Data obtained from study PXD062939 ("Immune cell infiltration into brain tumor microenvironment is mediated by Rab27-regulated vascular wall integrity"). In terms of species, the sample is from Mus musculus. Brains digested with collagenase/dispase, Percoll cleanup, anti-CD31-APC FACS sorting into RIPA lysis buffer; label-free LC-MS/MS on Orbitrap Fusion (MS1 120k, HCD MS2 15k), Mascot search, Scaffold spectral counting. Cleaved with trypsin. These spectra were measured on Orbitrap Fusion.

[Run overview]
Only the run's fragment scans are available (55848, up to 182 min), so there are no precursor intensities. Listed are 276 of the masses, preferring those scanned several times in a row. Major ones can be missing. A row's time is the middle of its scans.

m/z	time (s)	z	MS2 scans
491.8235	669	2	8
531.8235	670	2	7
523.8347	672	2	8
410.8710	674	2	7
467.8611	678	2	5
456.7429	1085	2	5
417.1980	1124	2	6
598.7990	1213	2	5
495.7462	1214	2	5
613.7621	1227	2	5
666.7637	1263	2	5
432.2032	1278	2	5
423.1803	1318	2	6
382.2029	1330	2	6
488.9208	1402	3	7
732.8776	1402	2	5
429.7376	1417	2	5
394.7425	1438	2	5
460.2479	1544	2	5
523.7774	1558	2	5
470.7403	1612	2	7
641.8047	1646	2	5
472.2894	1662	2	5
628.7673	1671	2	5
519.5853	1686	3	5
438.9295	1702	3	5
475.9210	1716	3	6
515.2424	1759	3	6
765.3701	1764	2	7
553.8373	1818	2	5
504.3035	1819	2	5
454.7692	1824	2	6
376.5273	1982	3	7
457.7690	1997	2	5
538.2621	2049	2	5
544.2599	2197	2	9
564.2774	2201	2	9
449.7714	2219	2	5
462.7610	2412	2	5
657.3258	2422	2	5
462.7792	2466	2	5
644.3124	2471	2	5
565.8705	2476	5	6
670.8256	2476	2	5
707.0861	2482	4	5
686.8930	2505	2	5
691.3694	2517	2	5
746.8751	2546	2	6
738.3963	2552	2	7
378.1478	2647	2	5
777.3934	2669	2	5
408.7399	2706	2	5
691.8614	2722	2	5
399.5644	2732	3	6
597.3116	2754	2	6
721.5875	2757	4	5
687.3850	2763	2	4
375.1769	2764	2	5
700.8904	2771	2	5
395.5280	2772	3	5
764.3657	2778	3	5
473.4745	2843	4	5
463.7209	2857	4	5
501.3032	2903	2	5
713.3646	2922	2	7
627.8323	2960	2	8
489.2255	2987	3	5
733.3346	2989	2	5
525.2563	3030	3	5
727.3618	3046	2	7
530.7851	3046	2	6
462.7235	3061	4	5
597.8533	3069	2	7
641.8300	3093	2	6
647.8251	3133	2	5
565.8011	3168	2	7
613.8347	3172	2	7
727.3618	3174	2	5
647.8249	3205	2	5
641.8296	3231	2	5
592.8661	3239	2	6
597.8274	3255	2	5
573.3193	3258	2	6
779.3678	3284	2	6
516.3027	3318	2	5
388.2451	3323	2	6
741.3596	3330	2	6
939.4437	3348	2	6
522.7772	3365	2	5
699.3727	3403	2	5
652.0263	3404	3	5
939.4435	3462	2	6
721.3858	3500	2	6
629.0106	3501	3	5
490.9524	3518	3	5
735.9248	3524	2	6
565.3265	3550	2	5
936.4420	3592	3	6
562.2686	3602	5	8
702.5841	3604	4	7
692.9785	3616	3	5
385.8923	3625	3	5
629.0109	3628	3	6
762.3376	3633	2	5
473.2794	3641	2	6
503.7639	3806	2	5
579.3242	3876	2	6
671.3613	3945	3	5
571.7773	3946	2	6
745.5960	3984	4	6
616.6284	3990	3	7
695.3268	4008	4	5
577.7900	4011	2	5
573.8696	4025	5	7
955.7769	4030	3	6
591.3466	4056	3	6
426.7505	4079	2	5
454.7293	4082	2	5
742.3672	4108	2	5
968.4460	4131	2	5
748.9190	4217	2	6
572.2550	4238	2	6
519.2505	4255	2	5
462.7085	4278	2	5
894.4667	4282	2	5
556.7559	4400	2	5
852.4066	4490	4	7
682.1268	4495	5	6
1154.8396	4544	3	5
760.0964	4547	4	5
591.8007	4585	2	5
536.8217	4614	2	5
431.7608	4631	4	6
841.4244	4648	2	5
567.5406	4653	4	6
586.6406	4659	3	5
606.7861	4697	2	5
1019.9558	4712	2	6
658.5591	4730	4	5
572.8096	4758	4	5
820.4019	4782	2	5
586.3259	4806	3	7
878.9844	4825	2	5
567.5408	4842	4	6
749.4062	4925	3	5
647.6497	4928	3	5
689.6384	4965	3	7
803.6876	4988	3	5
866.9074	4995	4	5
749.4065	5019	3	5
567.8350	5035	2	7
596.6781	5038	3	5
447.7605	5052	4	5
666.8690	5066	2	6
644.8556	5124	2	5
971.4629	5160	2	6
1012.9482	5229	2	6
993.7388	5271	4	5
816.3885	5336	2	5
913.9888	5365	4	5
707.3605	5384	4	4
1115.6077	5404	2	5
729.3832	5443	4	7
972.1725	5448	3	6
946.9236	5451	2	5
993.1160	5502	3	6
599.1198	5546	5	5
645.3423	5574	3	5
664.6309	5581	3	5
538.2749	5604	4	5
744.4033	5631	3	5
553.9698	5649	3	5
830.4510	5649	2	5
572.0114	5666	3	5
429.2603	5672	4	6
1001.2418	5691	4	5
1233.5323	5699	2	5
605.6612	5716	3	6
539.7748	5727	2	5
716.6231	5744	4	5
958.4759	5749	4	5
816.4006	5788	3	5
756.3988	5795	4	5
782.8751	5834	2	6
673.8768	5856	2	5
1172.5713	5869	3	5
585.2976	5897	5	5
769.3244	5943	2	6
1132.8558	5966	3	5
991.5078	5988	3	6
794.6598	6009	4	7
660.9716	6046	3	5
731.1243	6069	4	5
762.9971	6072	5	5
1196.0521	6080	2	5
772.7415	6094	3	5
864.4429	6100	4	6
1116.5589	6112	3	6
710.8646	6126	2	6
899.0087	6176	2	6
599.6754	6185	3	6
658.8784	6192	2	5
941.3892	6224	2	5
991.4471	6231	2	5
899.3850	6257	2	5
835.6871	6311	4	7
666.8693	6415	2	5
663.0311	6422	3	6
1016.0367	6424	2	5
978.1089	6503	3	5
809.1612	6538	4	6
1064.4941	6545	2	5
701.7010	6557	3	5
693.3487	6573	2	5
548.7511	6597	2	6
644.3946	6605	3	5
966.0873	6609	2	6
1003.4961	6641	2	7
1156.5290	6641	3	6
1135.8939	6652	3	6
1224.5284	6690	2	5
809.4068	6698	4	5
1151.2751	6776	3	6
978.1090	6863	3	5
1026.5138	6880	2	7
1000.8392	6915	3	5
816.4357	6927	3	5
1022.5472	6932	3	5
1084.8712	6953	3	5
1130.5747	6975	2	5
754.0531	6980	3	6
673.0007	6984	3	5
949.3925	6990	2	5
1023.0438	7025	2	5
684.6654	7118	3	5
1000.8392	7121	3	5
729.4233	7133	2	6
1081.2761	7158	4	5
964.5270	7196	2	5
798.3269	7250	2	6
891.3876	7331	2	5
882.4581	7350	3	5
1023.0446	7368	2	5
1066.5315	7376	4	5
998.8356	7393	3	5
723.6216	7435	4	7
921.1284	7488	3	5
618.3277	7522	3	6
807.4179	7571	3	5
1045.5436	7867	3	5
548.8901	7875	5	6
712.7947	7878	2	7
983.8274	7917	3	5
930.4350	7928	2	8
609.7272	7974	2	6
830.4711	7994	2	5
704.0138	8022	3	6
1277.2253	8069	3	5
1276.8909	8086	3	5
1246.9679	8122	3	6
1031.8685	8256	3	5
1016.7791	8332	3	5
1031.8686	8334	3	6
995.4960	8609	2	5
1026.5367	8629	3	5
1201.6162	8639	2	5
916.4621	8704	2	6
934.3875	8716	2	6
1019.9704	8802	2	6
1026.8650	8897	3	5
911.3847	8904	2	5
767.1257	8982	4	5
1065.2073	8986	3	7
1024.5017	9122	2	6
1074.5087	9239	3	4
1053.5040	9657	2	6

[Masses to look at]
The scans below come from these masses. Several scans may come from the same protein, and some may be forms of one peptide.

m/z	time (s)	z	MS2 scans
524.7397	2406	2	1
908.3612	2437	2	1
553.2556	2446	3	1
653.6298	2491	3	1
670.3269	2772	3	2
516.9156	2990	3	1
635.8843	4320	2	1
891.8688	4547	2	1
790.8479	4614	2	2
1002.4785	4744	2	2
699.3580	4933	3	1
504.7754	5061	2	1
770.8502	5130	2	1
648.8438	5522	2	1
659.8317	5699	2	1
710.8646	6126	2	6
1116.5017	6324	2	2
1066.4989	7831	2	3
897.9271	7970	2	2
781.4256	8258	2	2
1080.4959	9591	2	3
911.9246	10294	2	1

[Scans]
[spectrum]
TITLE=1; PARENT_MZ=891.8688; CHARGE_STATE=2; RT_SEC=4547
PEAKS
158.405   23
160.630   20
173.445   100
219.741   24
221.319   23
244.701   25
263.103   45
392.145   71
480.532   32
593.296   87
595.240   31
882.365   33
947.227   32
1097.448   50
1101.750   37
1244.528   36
Sequence: FDEFFSQGC[+58.0055]APGYEK, probability 0.90
Source protein: Serotransferrin (Tf, Q921I1)
Fragment assignments:
- 263.103: b2
- 392.145: b3
- 593.296: y5
- 882.365: y8
- 1097.448: y10
- 1244.528: y11

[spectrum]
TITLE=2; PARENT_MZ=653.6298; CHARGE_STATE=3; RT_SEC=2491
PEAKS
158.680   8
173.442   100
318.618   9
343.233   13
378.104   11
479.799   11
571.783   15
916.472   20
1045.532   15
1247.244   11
Sequence: NQQEGVC[+58.0055]PEGSIDNSPVK, probability 0.60
Source protein: Serotransferrin (Tf, Q921I1), if the peptide is right
Fragment assignments:
- 343.233: y3
- 571.783: y11++
- 916.472: y9
- 1045.532: y10

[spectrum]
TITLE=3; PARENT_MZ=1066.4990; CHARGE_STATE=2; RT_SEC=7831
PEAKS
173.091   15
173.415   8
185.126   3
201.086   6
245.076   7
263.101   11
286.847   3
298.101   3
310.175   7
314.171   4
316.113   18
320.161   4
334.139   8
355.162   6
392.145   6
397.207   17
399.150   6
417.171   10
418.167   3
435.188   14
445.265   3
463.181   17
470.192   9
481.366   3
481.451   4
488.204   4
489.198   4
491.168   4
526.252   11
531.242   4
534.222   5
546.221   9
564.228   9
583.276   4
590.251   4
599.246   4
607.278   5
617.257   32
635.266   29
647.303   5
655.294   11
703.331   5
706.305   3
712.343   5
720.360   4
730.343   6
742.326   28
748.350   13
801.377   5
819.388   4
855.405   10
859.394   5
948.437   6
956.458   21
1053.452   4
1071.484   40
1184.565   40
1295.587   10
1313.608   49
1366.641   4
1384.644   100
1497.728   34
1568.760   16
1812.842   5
Sequence: TAFDEAIAELDTLSEESYK, probability 0.99
Source protein: 14-3-3 protein zeta/delta (Ywhaz, P63101)
Fragment assignments:
- 173.091: b2
- 201.086: internal-EA
- 245.076: internal-DE
- 263.101: internal-FD
- 298.101: internal-DEA-H2O
- 310.175: y2
- 314.171: internal-EAI
- 316.113: internal-DEA
- 320.161: b3
- 334.139: internal-AFD
- 392.145: internal-FDE
- 397.207: y3
- 417.171: b4-H2O
- 435.188: b4
- 463.181: internal-AFDE
- 526.252: y4
- 546.221: b5-H2O
- 564.228: b5
- 617.257: b6-H2O
- 635.266: b6
- 655.294: y5
- 730.343: b7-H2O
- 742.326: y6
- 748.350: b7
- 801.377: b8-H2O
- 819.388: b8
- 855.405: y7
- 948.437: b9
- 956.458: y8
- 1071.484: y9
- 1184.565: y10
- 1295.587: y11-H2O
- 1313.608: y11
- 1366.641: y12-H2O
- 1384.644: y12
- 1497.728: y13
- 1568.760: y14
- 1812.842: y16

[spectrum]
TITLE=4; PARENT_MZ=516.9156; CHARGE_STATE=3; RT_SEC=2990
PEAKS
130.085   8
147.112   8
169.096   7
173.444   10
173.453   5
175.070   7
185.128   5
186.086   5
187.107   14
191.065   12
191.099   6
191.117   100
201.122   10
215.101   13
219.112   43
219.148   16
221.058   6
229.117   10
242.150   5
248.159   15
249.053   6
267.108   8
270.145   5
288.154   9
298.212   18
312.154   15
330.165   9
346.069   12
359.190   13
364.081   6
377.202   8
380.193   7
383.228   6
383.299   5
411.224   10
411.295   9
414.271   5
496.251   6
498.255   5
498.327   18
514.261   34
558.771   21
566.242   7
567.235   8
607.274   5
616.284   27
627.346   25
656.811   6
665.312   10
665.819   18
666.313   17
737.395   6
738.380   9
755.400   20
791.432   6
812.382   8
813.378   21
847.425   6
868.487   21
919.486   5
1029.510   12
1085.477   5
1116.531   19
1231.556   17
Sequence: AFVDSC[+58.0055]LQLHETK, probability 0.90
Source protein: Long-chain specific acyl-CoA dehydrogenase, mitochondrial (Acadl, P51174)
Fragment assignments:
- 130.085: y1-NH3
- 147.112: y1
- 187.107: internal-VD-CO
- 191.117: a2
- 215.101: internal-VD
- 219.112: b2
- 221.058: internal-SC[+58.0055]-CO
- 242.150: internal-LQ
- 248.159: y2
- 249.053: internal-SC[+58.0055]
- 267.108: internal-HE
- 346.069: internal-DSC[+58.0055]-H2O
- 359.190: y3-H2O
- 364.081: internal-DSC[+58.0055]
- 377.202: y3
- 380.193: internal-LHE
- 496.251: y4-H2O
- 514.261: y4
- 558.771: y9++
- 607.274: y10-H2O++
- 616.284: y10++
- 627.346: y5
- 656.811: y11-H2O++
- 665.819: y11++
- 737.395: y6-H2O
- 738.380: y6-NH3
- 755.400: y6
- 868.487: y7
- 1029.510: y8
- 1116.531: y9
- 1231.556: y10

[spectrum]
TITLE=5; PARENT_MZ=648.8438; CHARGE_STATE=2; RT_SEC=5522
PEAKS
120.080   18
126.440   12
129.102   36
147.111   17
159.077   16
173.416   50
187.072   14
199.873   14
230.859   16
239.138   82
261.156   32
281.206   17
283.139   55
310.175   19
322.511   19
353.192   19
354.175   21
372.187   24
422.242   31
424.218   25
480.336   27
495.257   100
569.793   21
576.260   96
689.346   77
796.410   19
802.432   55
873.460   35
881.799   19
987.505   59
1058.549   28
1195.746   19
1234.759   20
Sequence: [Formyl]-LPANALLGEENK, probability 0.90
Source protein: Long-chain specific acyl-CoA dehydrogenase, mitochondrial (Acadl, P51174)
Fragment assignments:
- 129.102: y1-H2O
- 147.111: y1
- 159.077: internal-GE-CO
- 187.072: internal-GE
- 239.138: b2
- 261.156: y2
- 283.139: internal-PAN
- 310.175: b3
- 354.175: internal-PANA
- 372.187: y3-H2O
- 424.218: b4
- 495.257: b5
- 569.793: y11-NH3++
- 576.260: y5
- 689.346: y6
- 802.432: y7
- 873.460: y8
- 987.505: y9
- 1058.549: y10

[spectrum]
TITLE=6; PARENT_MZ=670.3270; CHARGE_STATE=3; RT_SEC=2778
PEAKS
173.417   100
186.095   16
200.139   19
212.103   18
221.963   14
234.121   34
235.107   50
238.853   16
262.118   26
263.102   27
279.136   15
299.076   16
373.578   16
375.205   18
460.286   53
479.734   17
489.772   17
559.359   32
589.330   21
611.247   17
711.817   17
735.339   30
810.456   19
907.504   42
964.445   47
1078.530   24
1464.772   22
Sequence: DFASC[+58.0055]HLAQAPNHVVVSR, probability 0.90
Source protein: Serotransferrin (Tf, Q921I1)
Fragment assignments:
- 235.107: a2
- 263.102: b2
- 460.286: y4
- 489.772: y9++
- 559.359: y5
- 589.330: y11++
- 810.456: y7
- 907.504: y8

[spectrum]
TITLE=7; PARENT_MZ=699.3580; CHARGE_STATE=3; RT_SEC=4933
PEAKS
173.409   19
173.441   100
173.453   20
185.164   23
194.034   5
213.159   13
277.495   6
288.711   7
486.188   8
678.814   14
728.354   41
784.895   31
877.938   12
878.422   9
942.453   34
Sequence: LVEWIVVQC[+58.0055]GPDVGRPDR, probability 0.90
Source protein: Transgelin (Tagln, P37804)
Fragment assignments:
- 185.164: a2
- 213.159: b2
- 678.814: y12++
- 728.354: y13++
- 784.895: y14++
- 877.938: y15++
- 942.453: y16++

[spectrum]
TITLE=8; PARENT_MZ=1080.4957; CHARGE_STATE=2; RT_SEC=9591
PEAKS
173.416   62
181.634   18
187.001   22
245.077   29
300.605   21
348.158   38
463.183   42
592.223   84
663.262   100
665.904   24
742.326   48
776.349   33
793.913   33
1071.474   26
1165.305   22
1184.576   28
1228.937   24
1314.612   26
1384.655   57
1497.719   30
Sequence: [Formyl]-TAFDEAIAELDTLSEESYK, probability 0.40
Source protein: 14-3-3 protein zeta/delta (Ywhaz, P63101), if the peptide is right
Fragment assignments:
- 245.077: internal-DE
- 348.158: b3
- 463.183: b4
- 592.223: b5
- 663.262: b6
- 742.326: y6
- 776.349: b7
- 1071.474: y9
- 1184.576: y10
- 1384.655: y12
- 1497.719: y13

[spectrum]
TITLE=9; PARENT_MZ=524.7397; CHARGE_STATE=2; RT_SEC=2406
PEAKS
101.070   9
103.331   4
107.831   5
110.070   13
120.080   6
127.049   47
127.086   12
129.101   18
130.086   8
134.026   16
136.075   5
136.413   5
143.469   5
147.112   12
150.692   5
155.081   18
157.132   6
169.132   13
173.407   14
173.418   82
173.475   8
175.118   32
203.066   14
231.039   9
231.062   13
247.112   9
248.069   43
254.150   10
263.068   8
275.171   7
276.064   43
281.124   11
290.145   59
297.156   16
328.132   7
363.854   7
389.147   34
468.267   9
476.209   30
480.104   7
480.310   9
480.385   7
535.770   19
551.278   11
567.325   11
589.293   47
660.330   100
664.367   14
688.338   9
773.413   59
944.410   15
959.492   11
Sequence: NC[+58.0055]LALADDR, probability 0.90
Source protein: Core histone macro-H2A.1 (Macroh2a1, Q9QZQ8)
Fragment assignments:
- 175.118: y1
- 203.066: internal-DD-CO
- 231.062: internal-DD
- 248.069: a2
- 276.064: b2
- 290.145: y2
- 389.147: b3
- 476.209: y4
- 589.293: y5
- 660.330: y6
- 773.413: y7

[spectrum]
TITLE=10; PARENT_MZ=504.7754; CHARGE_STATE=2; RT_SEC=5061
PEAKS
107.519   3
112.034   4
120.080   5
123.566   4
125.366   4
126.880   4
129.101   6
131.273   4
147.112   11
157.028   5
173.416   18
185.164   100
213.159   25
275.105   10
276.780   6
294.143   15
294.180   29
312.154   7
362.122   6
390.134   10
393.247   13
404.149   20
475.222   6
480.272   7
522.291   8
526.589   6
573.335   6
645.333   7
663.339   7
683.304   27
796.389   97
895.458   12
Sequence: LVLC[+58.0055]EVFK, probability 0.90
Source protein: Glutamine synthetase (Glul, P15105)
Fragment assignments:
- 120.080: immonium F
- 129.101: y1-H2O
- 147.112: y1
- 185.164: a2
- 213.159: b2
- 275.105: internal-LC[+58.0055]
- 294.180: y2
- 390.134: internal-C[+58.0055]EV
- 393.247: y3
- 404.149: internal-LC[+58.0055]E
- 522.291: y4
- 683.304: y5
- 796.389: y6
- 895.458: y7

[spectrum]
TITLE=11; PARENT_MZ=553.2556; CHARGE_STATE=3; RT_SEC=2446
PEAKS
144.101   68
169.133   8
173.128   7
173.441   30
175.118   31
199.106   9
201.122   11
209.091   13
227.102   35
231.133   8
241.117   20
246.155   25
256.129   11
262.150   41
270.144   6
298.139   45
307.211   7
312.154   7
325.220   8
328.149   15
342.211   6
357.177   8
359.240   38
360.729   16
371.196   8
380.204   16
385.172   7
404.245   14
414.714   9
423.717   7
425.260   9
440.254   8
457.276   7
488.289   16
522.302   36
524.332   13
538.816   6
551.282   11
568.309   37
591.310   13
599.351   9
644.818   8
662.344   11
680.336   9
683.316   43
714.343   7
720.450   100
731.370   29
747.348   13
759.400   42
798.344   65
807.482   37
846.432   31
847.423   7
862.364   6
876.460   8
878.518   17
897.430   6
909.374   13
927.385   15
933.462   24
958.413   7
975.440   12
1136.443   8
Sequence: KPVDQYEDC[+58.0055]YLAR, probability 0.90
Source protein: Serotransferrin (Tf, Q921I1)
Fragment assignments:
- 175.118: y1
- 246.155: y2
- 307.211: b3-H2O
- 312.154: internal-PVD
- 325.220: b3
- 342.211: y3-NH3
- 359.240: y3
- 440.254: b4
- 522.302: y4
- 551.282: b5-NH3
- 568.309: b5
- 683.316: y5
- 714.343: b6-NH3
- 731.370: b6
- 798.344: y6
- 909.374: y7-H2O
- 927.385: y7
- 958.413: b8-NH3
- 975.440: b8
- 1136.443: b9

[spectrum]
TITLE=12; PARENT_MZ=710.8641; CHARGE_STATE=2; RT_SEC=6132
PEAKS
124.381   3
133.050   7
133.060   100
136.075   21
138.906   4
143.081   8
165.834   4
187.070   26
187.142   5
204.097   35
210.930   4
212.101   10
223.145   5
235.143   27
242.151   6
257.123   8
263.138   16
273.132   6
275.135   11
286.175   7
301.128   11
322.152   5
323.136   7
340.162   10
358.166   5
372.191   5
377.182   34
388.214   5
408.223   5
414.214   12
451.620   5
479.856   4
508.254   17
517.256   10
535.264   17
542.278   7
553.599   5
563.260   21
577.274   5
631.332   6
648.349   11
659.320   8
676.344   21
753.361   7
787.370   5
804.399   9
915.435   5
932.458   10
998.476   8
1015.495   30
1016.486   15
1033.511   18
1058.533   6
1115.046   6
Sequence: YVNWIQQTIAAN, probability 0.99
Source protein: Trypsin (P00761, Sus scrofa), a common contaminant
Fragment assignments:
- 133.060: y1
- 136.075: immonium Y
- 143.081: internal-AA
- 187.070: y2-NH3
- 204.097: y2
- 235.143: a2
- 242.151: internal-IQ
- 257.123: y3-H2O
- 263.138: b2
- 273.132: internal-NW-CO
- 275.135: y3
- 286.175: internal-TIA
- 301.128: internal-NW
- 377.182: b3
- 388.214: y4
- 414.214: internal-NWI
- 535.264: a4
- 563.260: b4
- 648.349: a5
- 659.320: b5-NH3
- 676.344: b5
- 787.370: b6-NH3
- 804.399: b6
- 915.435: b7-NH3
- 932.458: b7
- 1015.495: b8-H2O
- 1016.486: b8-NH3
- 1033.511: b8

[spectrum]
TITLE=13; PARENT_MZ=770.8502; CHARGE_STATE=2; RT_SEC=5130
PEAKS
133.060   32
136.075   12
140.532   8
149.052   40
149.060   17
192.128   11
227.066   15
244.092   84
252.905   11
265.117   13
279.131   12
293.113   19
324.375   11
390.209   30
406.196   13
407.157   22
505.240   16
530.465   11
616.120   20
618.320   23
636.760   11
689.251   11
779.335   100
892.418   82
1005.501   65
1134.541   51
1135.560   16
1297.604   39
Sequence: DQYELLC[+58.0055]LDNTR, probability 0.90
Source protein: Serotransferrin (Tf, Q921I1)
Fragment assignments:
- 136.075: immonium Y
- 227.066: b2-NH3
- 244.092: b2
- 265.117: internal-YE-CO
- 293.113: internal-YE
- 390.209: y3
- 406.196: internal-YEL
- 407.157: b3
- 505.240: y4
- 618.320: y5
- 779.335: y6
- 892.418: y7
- 1005.501: y8
- 1134.541: y9
- 1297.604: y10

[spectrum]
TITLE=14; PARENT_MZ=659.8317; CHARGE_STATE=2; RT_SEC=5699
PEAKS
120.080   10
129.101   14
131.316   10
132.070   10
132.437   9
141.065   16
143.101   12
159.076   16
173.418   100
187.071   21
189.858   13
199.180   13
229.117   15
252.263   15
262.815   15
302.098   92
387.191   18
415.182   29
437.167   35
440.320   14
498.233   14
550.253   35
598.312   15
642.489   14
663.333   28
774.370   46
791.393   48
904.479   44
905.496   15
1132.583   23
Sequence: GEDLIQILC[+58.0055]EK, probability 0.90
Source protein: Hematopoietic progenitor cell antigen CD34 (Cd34, Q64314)
Fragment assignments:
- 129.101: y1-H2O
- 159.076: a2
- 187.071: b2
- 229.117: internal-DL
- 302.098: b3
- 387.191: y6-H2O++
- 415.182: b4
- 437.167: y3
- 550.253: y4
- 663.333: y5
- 774.370: y6-NH3
- 791.393: y6
- 904.479: y7
- 1132.583: y9

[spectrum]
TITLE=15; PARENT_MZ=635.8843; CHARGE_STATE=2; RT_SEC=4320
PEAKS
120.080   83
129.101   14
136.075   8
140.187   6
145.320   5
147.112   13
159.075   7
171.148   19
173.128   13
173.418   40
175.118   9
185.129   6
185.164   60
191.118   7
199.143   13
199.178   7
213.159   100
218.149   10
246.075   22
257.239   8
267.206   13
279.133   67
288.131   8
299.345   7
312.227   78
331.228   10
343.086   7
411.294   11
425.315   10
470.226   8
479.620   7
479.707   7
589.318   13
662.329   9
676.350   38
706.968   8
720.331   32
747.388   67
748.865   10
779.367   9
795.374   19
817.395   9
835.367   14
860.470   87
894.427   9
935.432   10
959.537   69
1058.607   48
Sequence: VLVVLASEELAK, probability 0.99
Source protein: Extended synaptotagmin-2 (Esyt2, Q3TZZ7)
Fragment assignments:
- 129.101: y1-H2O
- 147.112: y1
- 159.075: internal-AS
- 171.148: internal-VV-CO
- 185.129: internal-LA
- 185.164: a2
- 199.143: internal-VV
- 213.159: b2
- 218.149: y2
- 312.227: b3
- 331.228: y3
- 411.294: b4
- 589.318: y5
- 676.350: y6
- 747.388: y7
- 860.470: y8
- 959.537: y9
- 1058.607: y10

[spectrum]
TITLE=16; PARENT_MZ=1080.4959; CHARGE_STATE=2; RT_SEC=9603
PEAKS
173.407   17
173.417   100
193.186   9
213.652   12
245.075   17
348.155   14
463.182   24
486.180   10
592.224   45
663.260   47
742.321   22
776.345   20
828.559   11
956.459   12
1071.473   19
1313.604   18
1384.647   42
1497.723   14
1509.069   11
Against scan 3, the neutral mass is about 27.99 Da heavier. The peaks in common include that scan's y6, y8, y9, y11, y12 and y13. Shifted by that mass: that scan's b3 to 348.155, b4 to 463.182, b5 to 592.224, b6 to 663.260, b7 to 776.345.
Sequence: [Formyl]-TAFDEAIAELDTLSEESYK, probability 0.90
Source protein: 14-3-3 protein zeta/delta (Ywhaz, P63101)
Fragment assignments:
- 245.075: internal-DE
- 348.155: b3
- 463.182: b4
- 592.224: b5
- 663.260: b6
- 742.321: y6
- 776.345: b7
- 956.459: y8
- 1071.473: y9
- 1313.604: y11
- 1384.647: y12
- 1497.723: y13

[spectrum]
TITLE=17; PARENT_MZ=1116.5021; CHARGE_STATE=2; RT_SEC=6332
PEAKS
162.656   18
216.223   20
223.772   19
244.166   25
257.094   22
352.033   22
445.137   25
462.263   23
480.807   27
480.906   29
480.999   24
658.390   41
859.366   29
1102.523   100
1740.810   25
Sequence: AVSSFFSGSC[+58.0055]VPC[+58.0055]ADPVAFPK, probability 0.60
Source protein: Serotransferrin (Tf, Q921I1), if the peptide is right
Fragment assignments:
- 244.166: y2
- 445.137: internal-PC[+58.0055]AD
- 462.263: y4
- 658.390: y6
- 1102.523: y10

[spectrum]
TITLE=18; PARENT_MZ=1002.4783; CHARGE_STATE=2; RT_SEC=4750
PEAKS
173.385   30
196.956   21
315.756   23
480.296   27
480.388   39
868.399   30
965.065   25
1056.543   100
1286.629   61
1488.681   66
Sequence: C[+58.0055]IGAIAMTEPGAGSDLQGVR, probability 0.60
Source protein: Long-chain specific acyl-CoA dehydrogenase, mitochondrial (Acadl, P51174), if the peptide is right
Fragment assignments:
- 1056.543: y11
- 1286.629: y13
- 1488.681: y15

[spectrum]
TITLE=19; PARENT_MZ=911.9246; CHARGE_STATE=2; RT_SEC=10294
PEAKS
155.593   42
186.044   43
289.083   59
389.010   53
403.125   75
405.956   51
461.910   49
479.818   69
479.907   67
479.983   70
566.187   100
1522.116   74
Sequence: no confident match

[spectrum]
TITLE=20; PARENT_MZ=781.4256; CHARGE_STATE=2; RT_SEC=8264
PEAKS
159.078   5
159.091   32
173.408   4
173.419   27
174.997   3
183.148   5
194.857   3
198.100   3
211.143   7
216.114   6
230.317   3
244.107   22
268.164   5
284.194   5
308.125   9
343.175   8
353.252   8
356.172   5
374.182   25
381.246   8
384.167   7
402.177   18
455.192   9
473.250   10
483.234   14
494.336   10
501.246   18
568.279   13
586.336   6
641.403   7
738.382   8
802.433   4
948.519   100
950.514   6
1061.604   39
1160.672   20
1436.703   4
Sequence: SAGWVIPIGLLFC[+58.0055]K, probability 0.90
Source protein: Serotransferrin (Tf, Q921I1)
Fragment assignments:
- 159.078: b2
- 159.091: immonium W
- 183.148: internal-IP-CO
- 211.143: internal-IP
- 216.114: internal-GW-CO
- 244.107: internal-GW
- 268.164: internal-PIG
- 284.194: internal-IGL
- 308.125: y2
- 343.175: internal-GWV
- 374.182: a4
- 381.246: internal-IPIG
- 384.167: b4-H2O
- 402.177: b4
- 455.192: y3
- 473.250: a5
- 483.234: b5-H2O
- 494.336: internal-PIGLL
- 501.246: b5
- 568.279: y4
- 641.403: internal-PIGLLF
- 738.382: y6
- 948.519: y8
- 1061.604: y9
- 1160.672: y10

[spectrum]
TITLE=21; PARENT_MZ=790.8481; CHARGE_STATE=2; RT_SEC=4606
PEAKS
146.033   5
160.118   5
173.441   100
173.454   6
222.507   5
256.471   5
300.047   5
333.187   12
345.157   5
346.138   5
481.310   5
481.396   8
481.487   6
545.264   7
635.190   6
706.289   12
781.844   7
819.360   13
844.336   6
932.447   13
Sequence: QEDFELLC[+58.0055]PDGTR, probability 0.90
Source protein: Serotransferrin (Tf, Q921I1)
Fragment assignments:
- 333.187: y3
- 545.264: y5
- 706.289: y6
- 781.844: precursor-H2O++
- 819.360: y7
- 932.447: y8

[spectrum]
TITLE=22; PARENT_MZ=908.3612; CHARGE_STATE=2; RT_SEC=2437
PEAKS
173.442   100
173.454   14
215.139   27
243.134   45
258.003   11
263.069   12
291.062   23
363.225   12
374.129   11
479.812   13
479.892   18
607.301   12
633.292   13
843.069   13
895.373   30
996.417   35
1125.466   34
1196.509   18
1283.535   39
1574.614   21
Sequence: IEC[+58.0055]ESAETTEDC[+58.0055]IEK, probability 0.90
Source protein: Serotransferrin (Tf, Q921I1)
Fragment assignments:
- 215.139: a2
- 243.134: b2
- 895.373: y7
- 996.417: y8
- 1125.466: y9
- 1196.509: y10
- 1283.535: y11

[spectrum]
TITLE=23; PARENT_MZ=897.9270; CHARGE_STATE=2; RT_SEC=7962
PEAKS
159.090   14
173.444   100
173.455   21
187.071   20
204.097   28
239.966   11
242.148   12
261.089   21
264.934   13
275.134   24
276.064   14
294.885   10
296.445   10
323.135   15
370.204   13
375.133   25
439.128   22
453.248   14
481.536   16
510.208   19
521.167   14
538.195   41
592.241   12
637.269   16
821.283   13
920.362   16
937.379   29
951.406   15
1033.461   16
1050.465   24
Compared with scan 12, the neutral mass is about 374.13 Da heavier. Shared peaks include that scan's y2 and y3. Moved by the same mass: that scan's b2 to 637.269 (b5 here), b4 to 937.379 (b7 here), b5 to 1050.465 (b8 here).
Sequence: VC[+58.0055]NYVNWIQQTIAAN, probability 0.90
Source protein: Trypsin (P00761, Sus scrofa), a common contaminant
Fragment assignments:
- 159.090: immonium W
- 187.071: y2-NH3
- 204.097: y2
- 242.148: internal-IQ
- 261.089: b2
- 275.134: y3
- 276.064: internal-C[+58.0055]N
- 370.204: y4-H2O
- 375.133: b3
- 439.128: internal-C[+58.0055]NY
- 521.167: b4-NH3
- 538.195: b4
- 637.269: b5
- 920.362: b7-NH3
- 937.379: b7
- 1050.465: b8

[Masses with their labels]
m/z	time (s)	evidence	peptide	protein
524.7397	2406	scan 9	NC[+58.0055]LALADDR	Macroh2a1
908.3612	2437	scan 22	IEC[+58.0055]ESAETTEDC[+58.0055]IEK	Tf
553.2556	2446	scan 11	KPVDQYEDC[+58.0055]YLAR	Tf
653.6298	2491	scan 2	NQQEGVC[+58.0055]PEGSIDNSPVK (uncertain)	Tf, if the peptide is right
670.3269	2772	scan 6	DFASC[+58.0055]HLAQAPNHVVVSR	Tf
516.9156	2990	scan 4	AFVDSC[+58.0055]LQLHETK	Acadl
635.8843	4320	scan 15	VLVVLASEELAK	Esyt2
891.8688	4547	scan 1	FDEFFSQGC[+58.0055]APGYEK	Tf
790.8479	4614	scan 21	QEDFELLC[+58.0055]PDGTR	Tf
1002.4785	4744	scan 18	C[+58.0055]IGAIAMTEPGAGSDLQGVR (uncertain)	Acadl, if the peptide is right
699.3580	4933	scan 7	LVEWIVVQC[+58.0055]GPDVGRPDR	Tagln
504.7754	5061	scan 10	LVLC[+58.0055]EVFK	Glul
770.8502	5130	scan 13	DQYELLC[+58.0055]LDNTR	Tf
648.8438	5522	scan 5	[Formyl]-LPANALLGEENK	Acadl
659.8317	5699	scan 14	GEDLIQILC[+58.0055]EK	Cd34
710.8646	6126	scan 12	YVNWIQQTIAAN	Trypsin (P00761) of Sus scrofa, a contaminant
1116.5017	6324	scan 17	AVSSFFSGSC[+58.0055]VPC[+58.0055]ADPVAFPK (uncertain)	Tf, if the peptide is right
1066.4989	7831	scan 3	TAFDEAIAELDTLSEESYK	Ywhaz
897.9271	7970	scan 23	VC[+58.0055]NYVNWIQQTIAAN	Trypsin (P00761) of Sus scrofa, a contaminant
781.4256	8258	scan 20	SAGWVIPIGLLFC[+58.0055]K	Tf
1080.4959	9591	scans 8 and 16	[Formyl]-TAFDEAIAELDTLSEESYK	Ywhaz
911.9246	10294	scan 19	unknown	-

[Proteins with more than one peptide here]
- Scans 1, 6, 11, 13, 20, 21 and 22: 7 peptides of Serotransferrin (Tf, Q921I1). These scans cover residues 144-157, 240-264, 384-398, 498-512, 576-588 and 593-610 of its 697 residues. Scans 2 and 17 may belong here too.
- Scans 4 and 5: 2 peptides of Long-chain specific acyl-CoA dehydrogenase, mitochondrial (Acadl, P51174). These scans cover residues 268-279 and 346-358 of its 430 residues. Scan 18 may belong here too.
- Scans 12 and 23: 2 peptides of Trypsin (P00761, Sus scrofa), a common contaminant. These scans cover residues 217-231 of its 231 residues.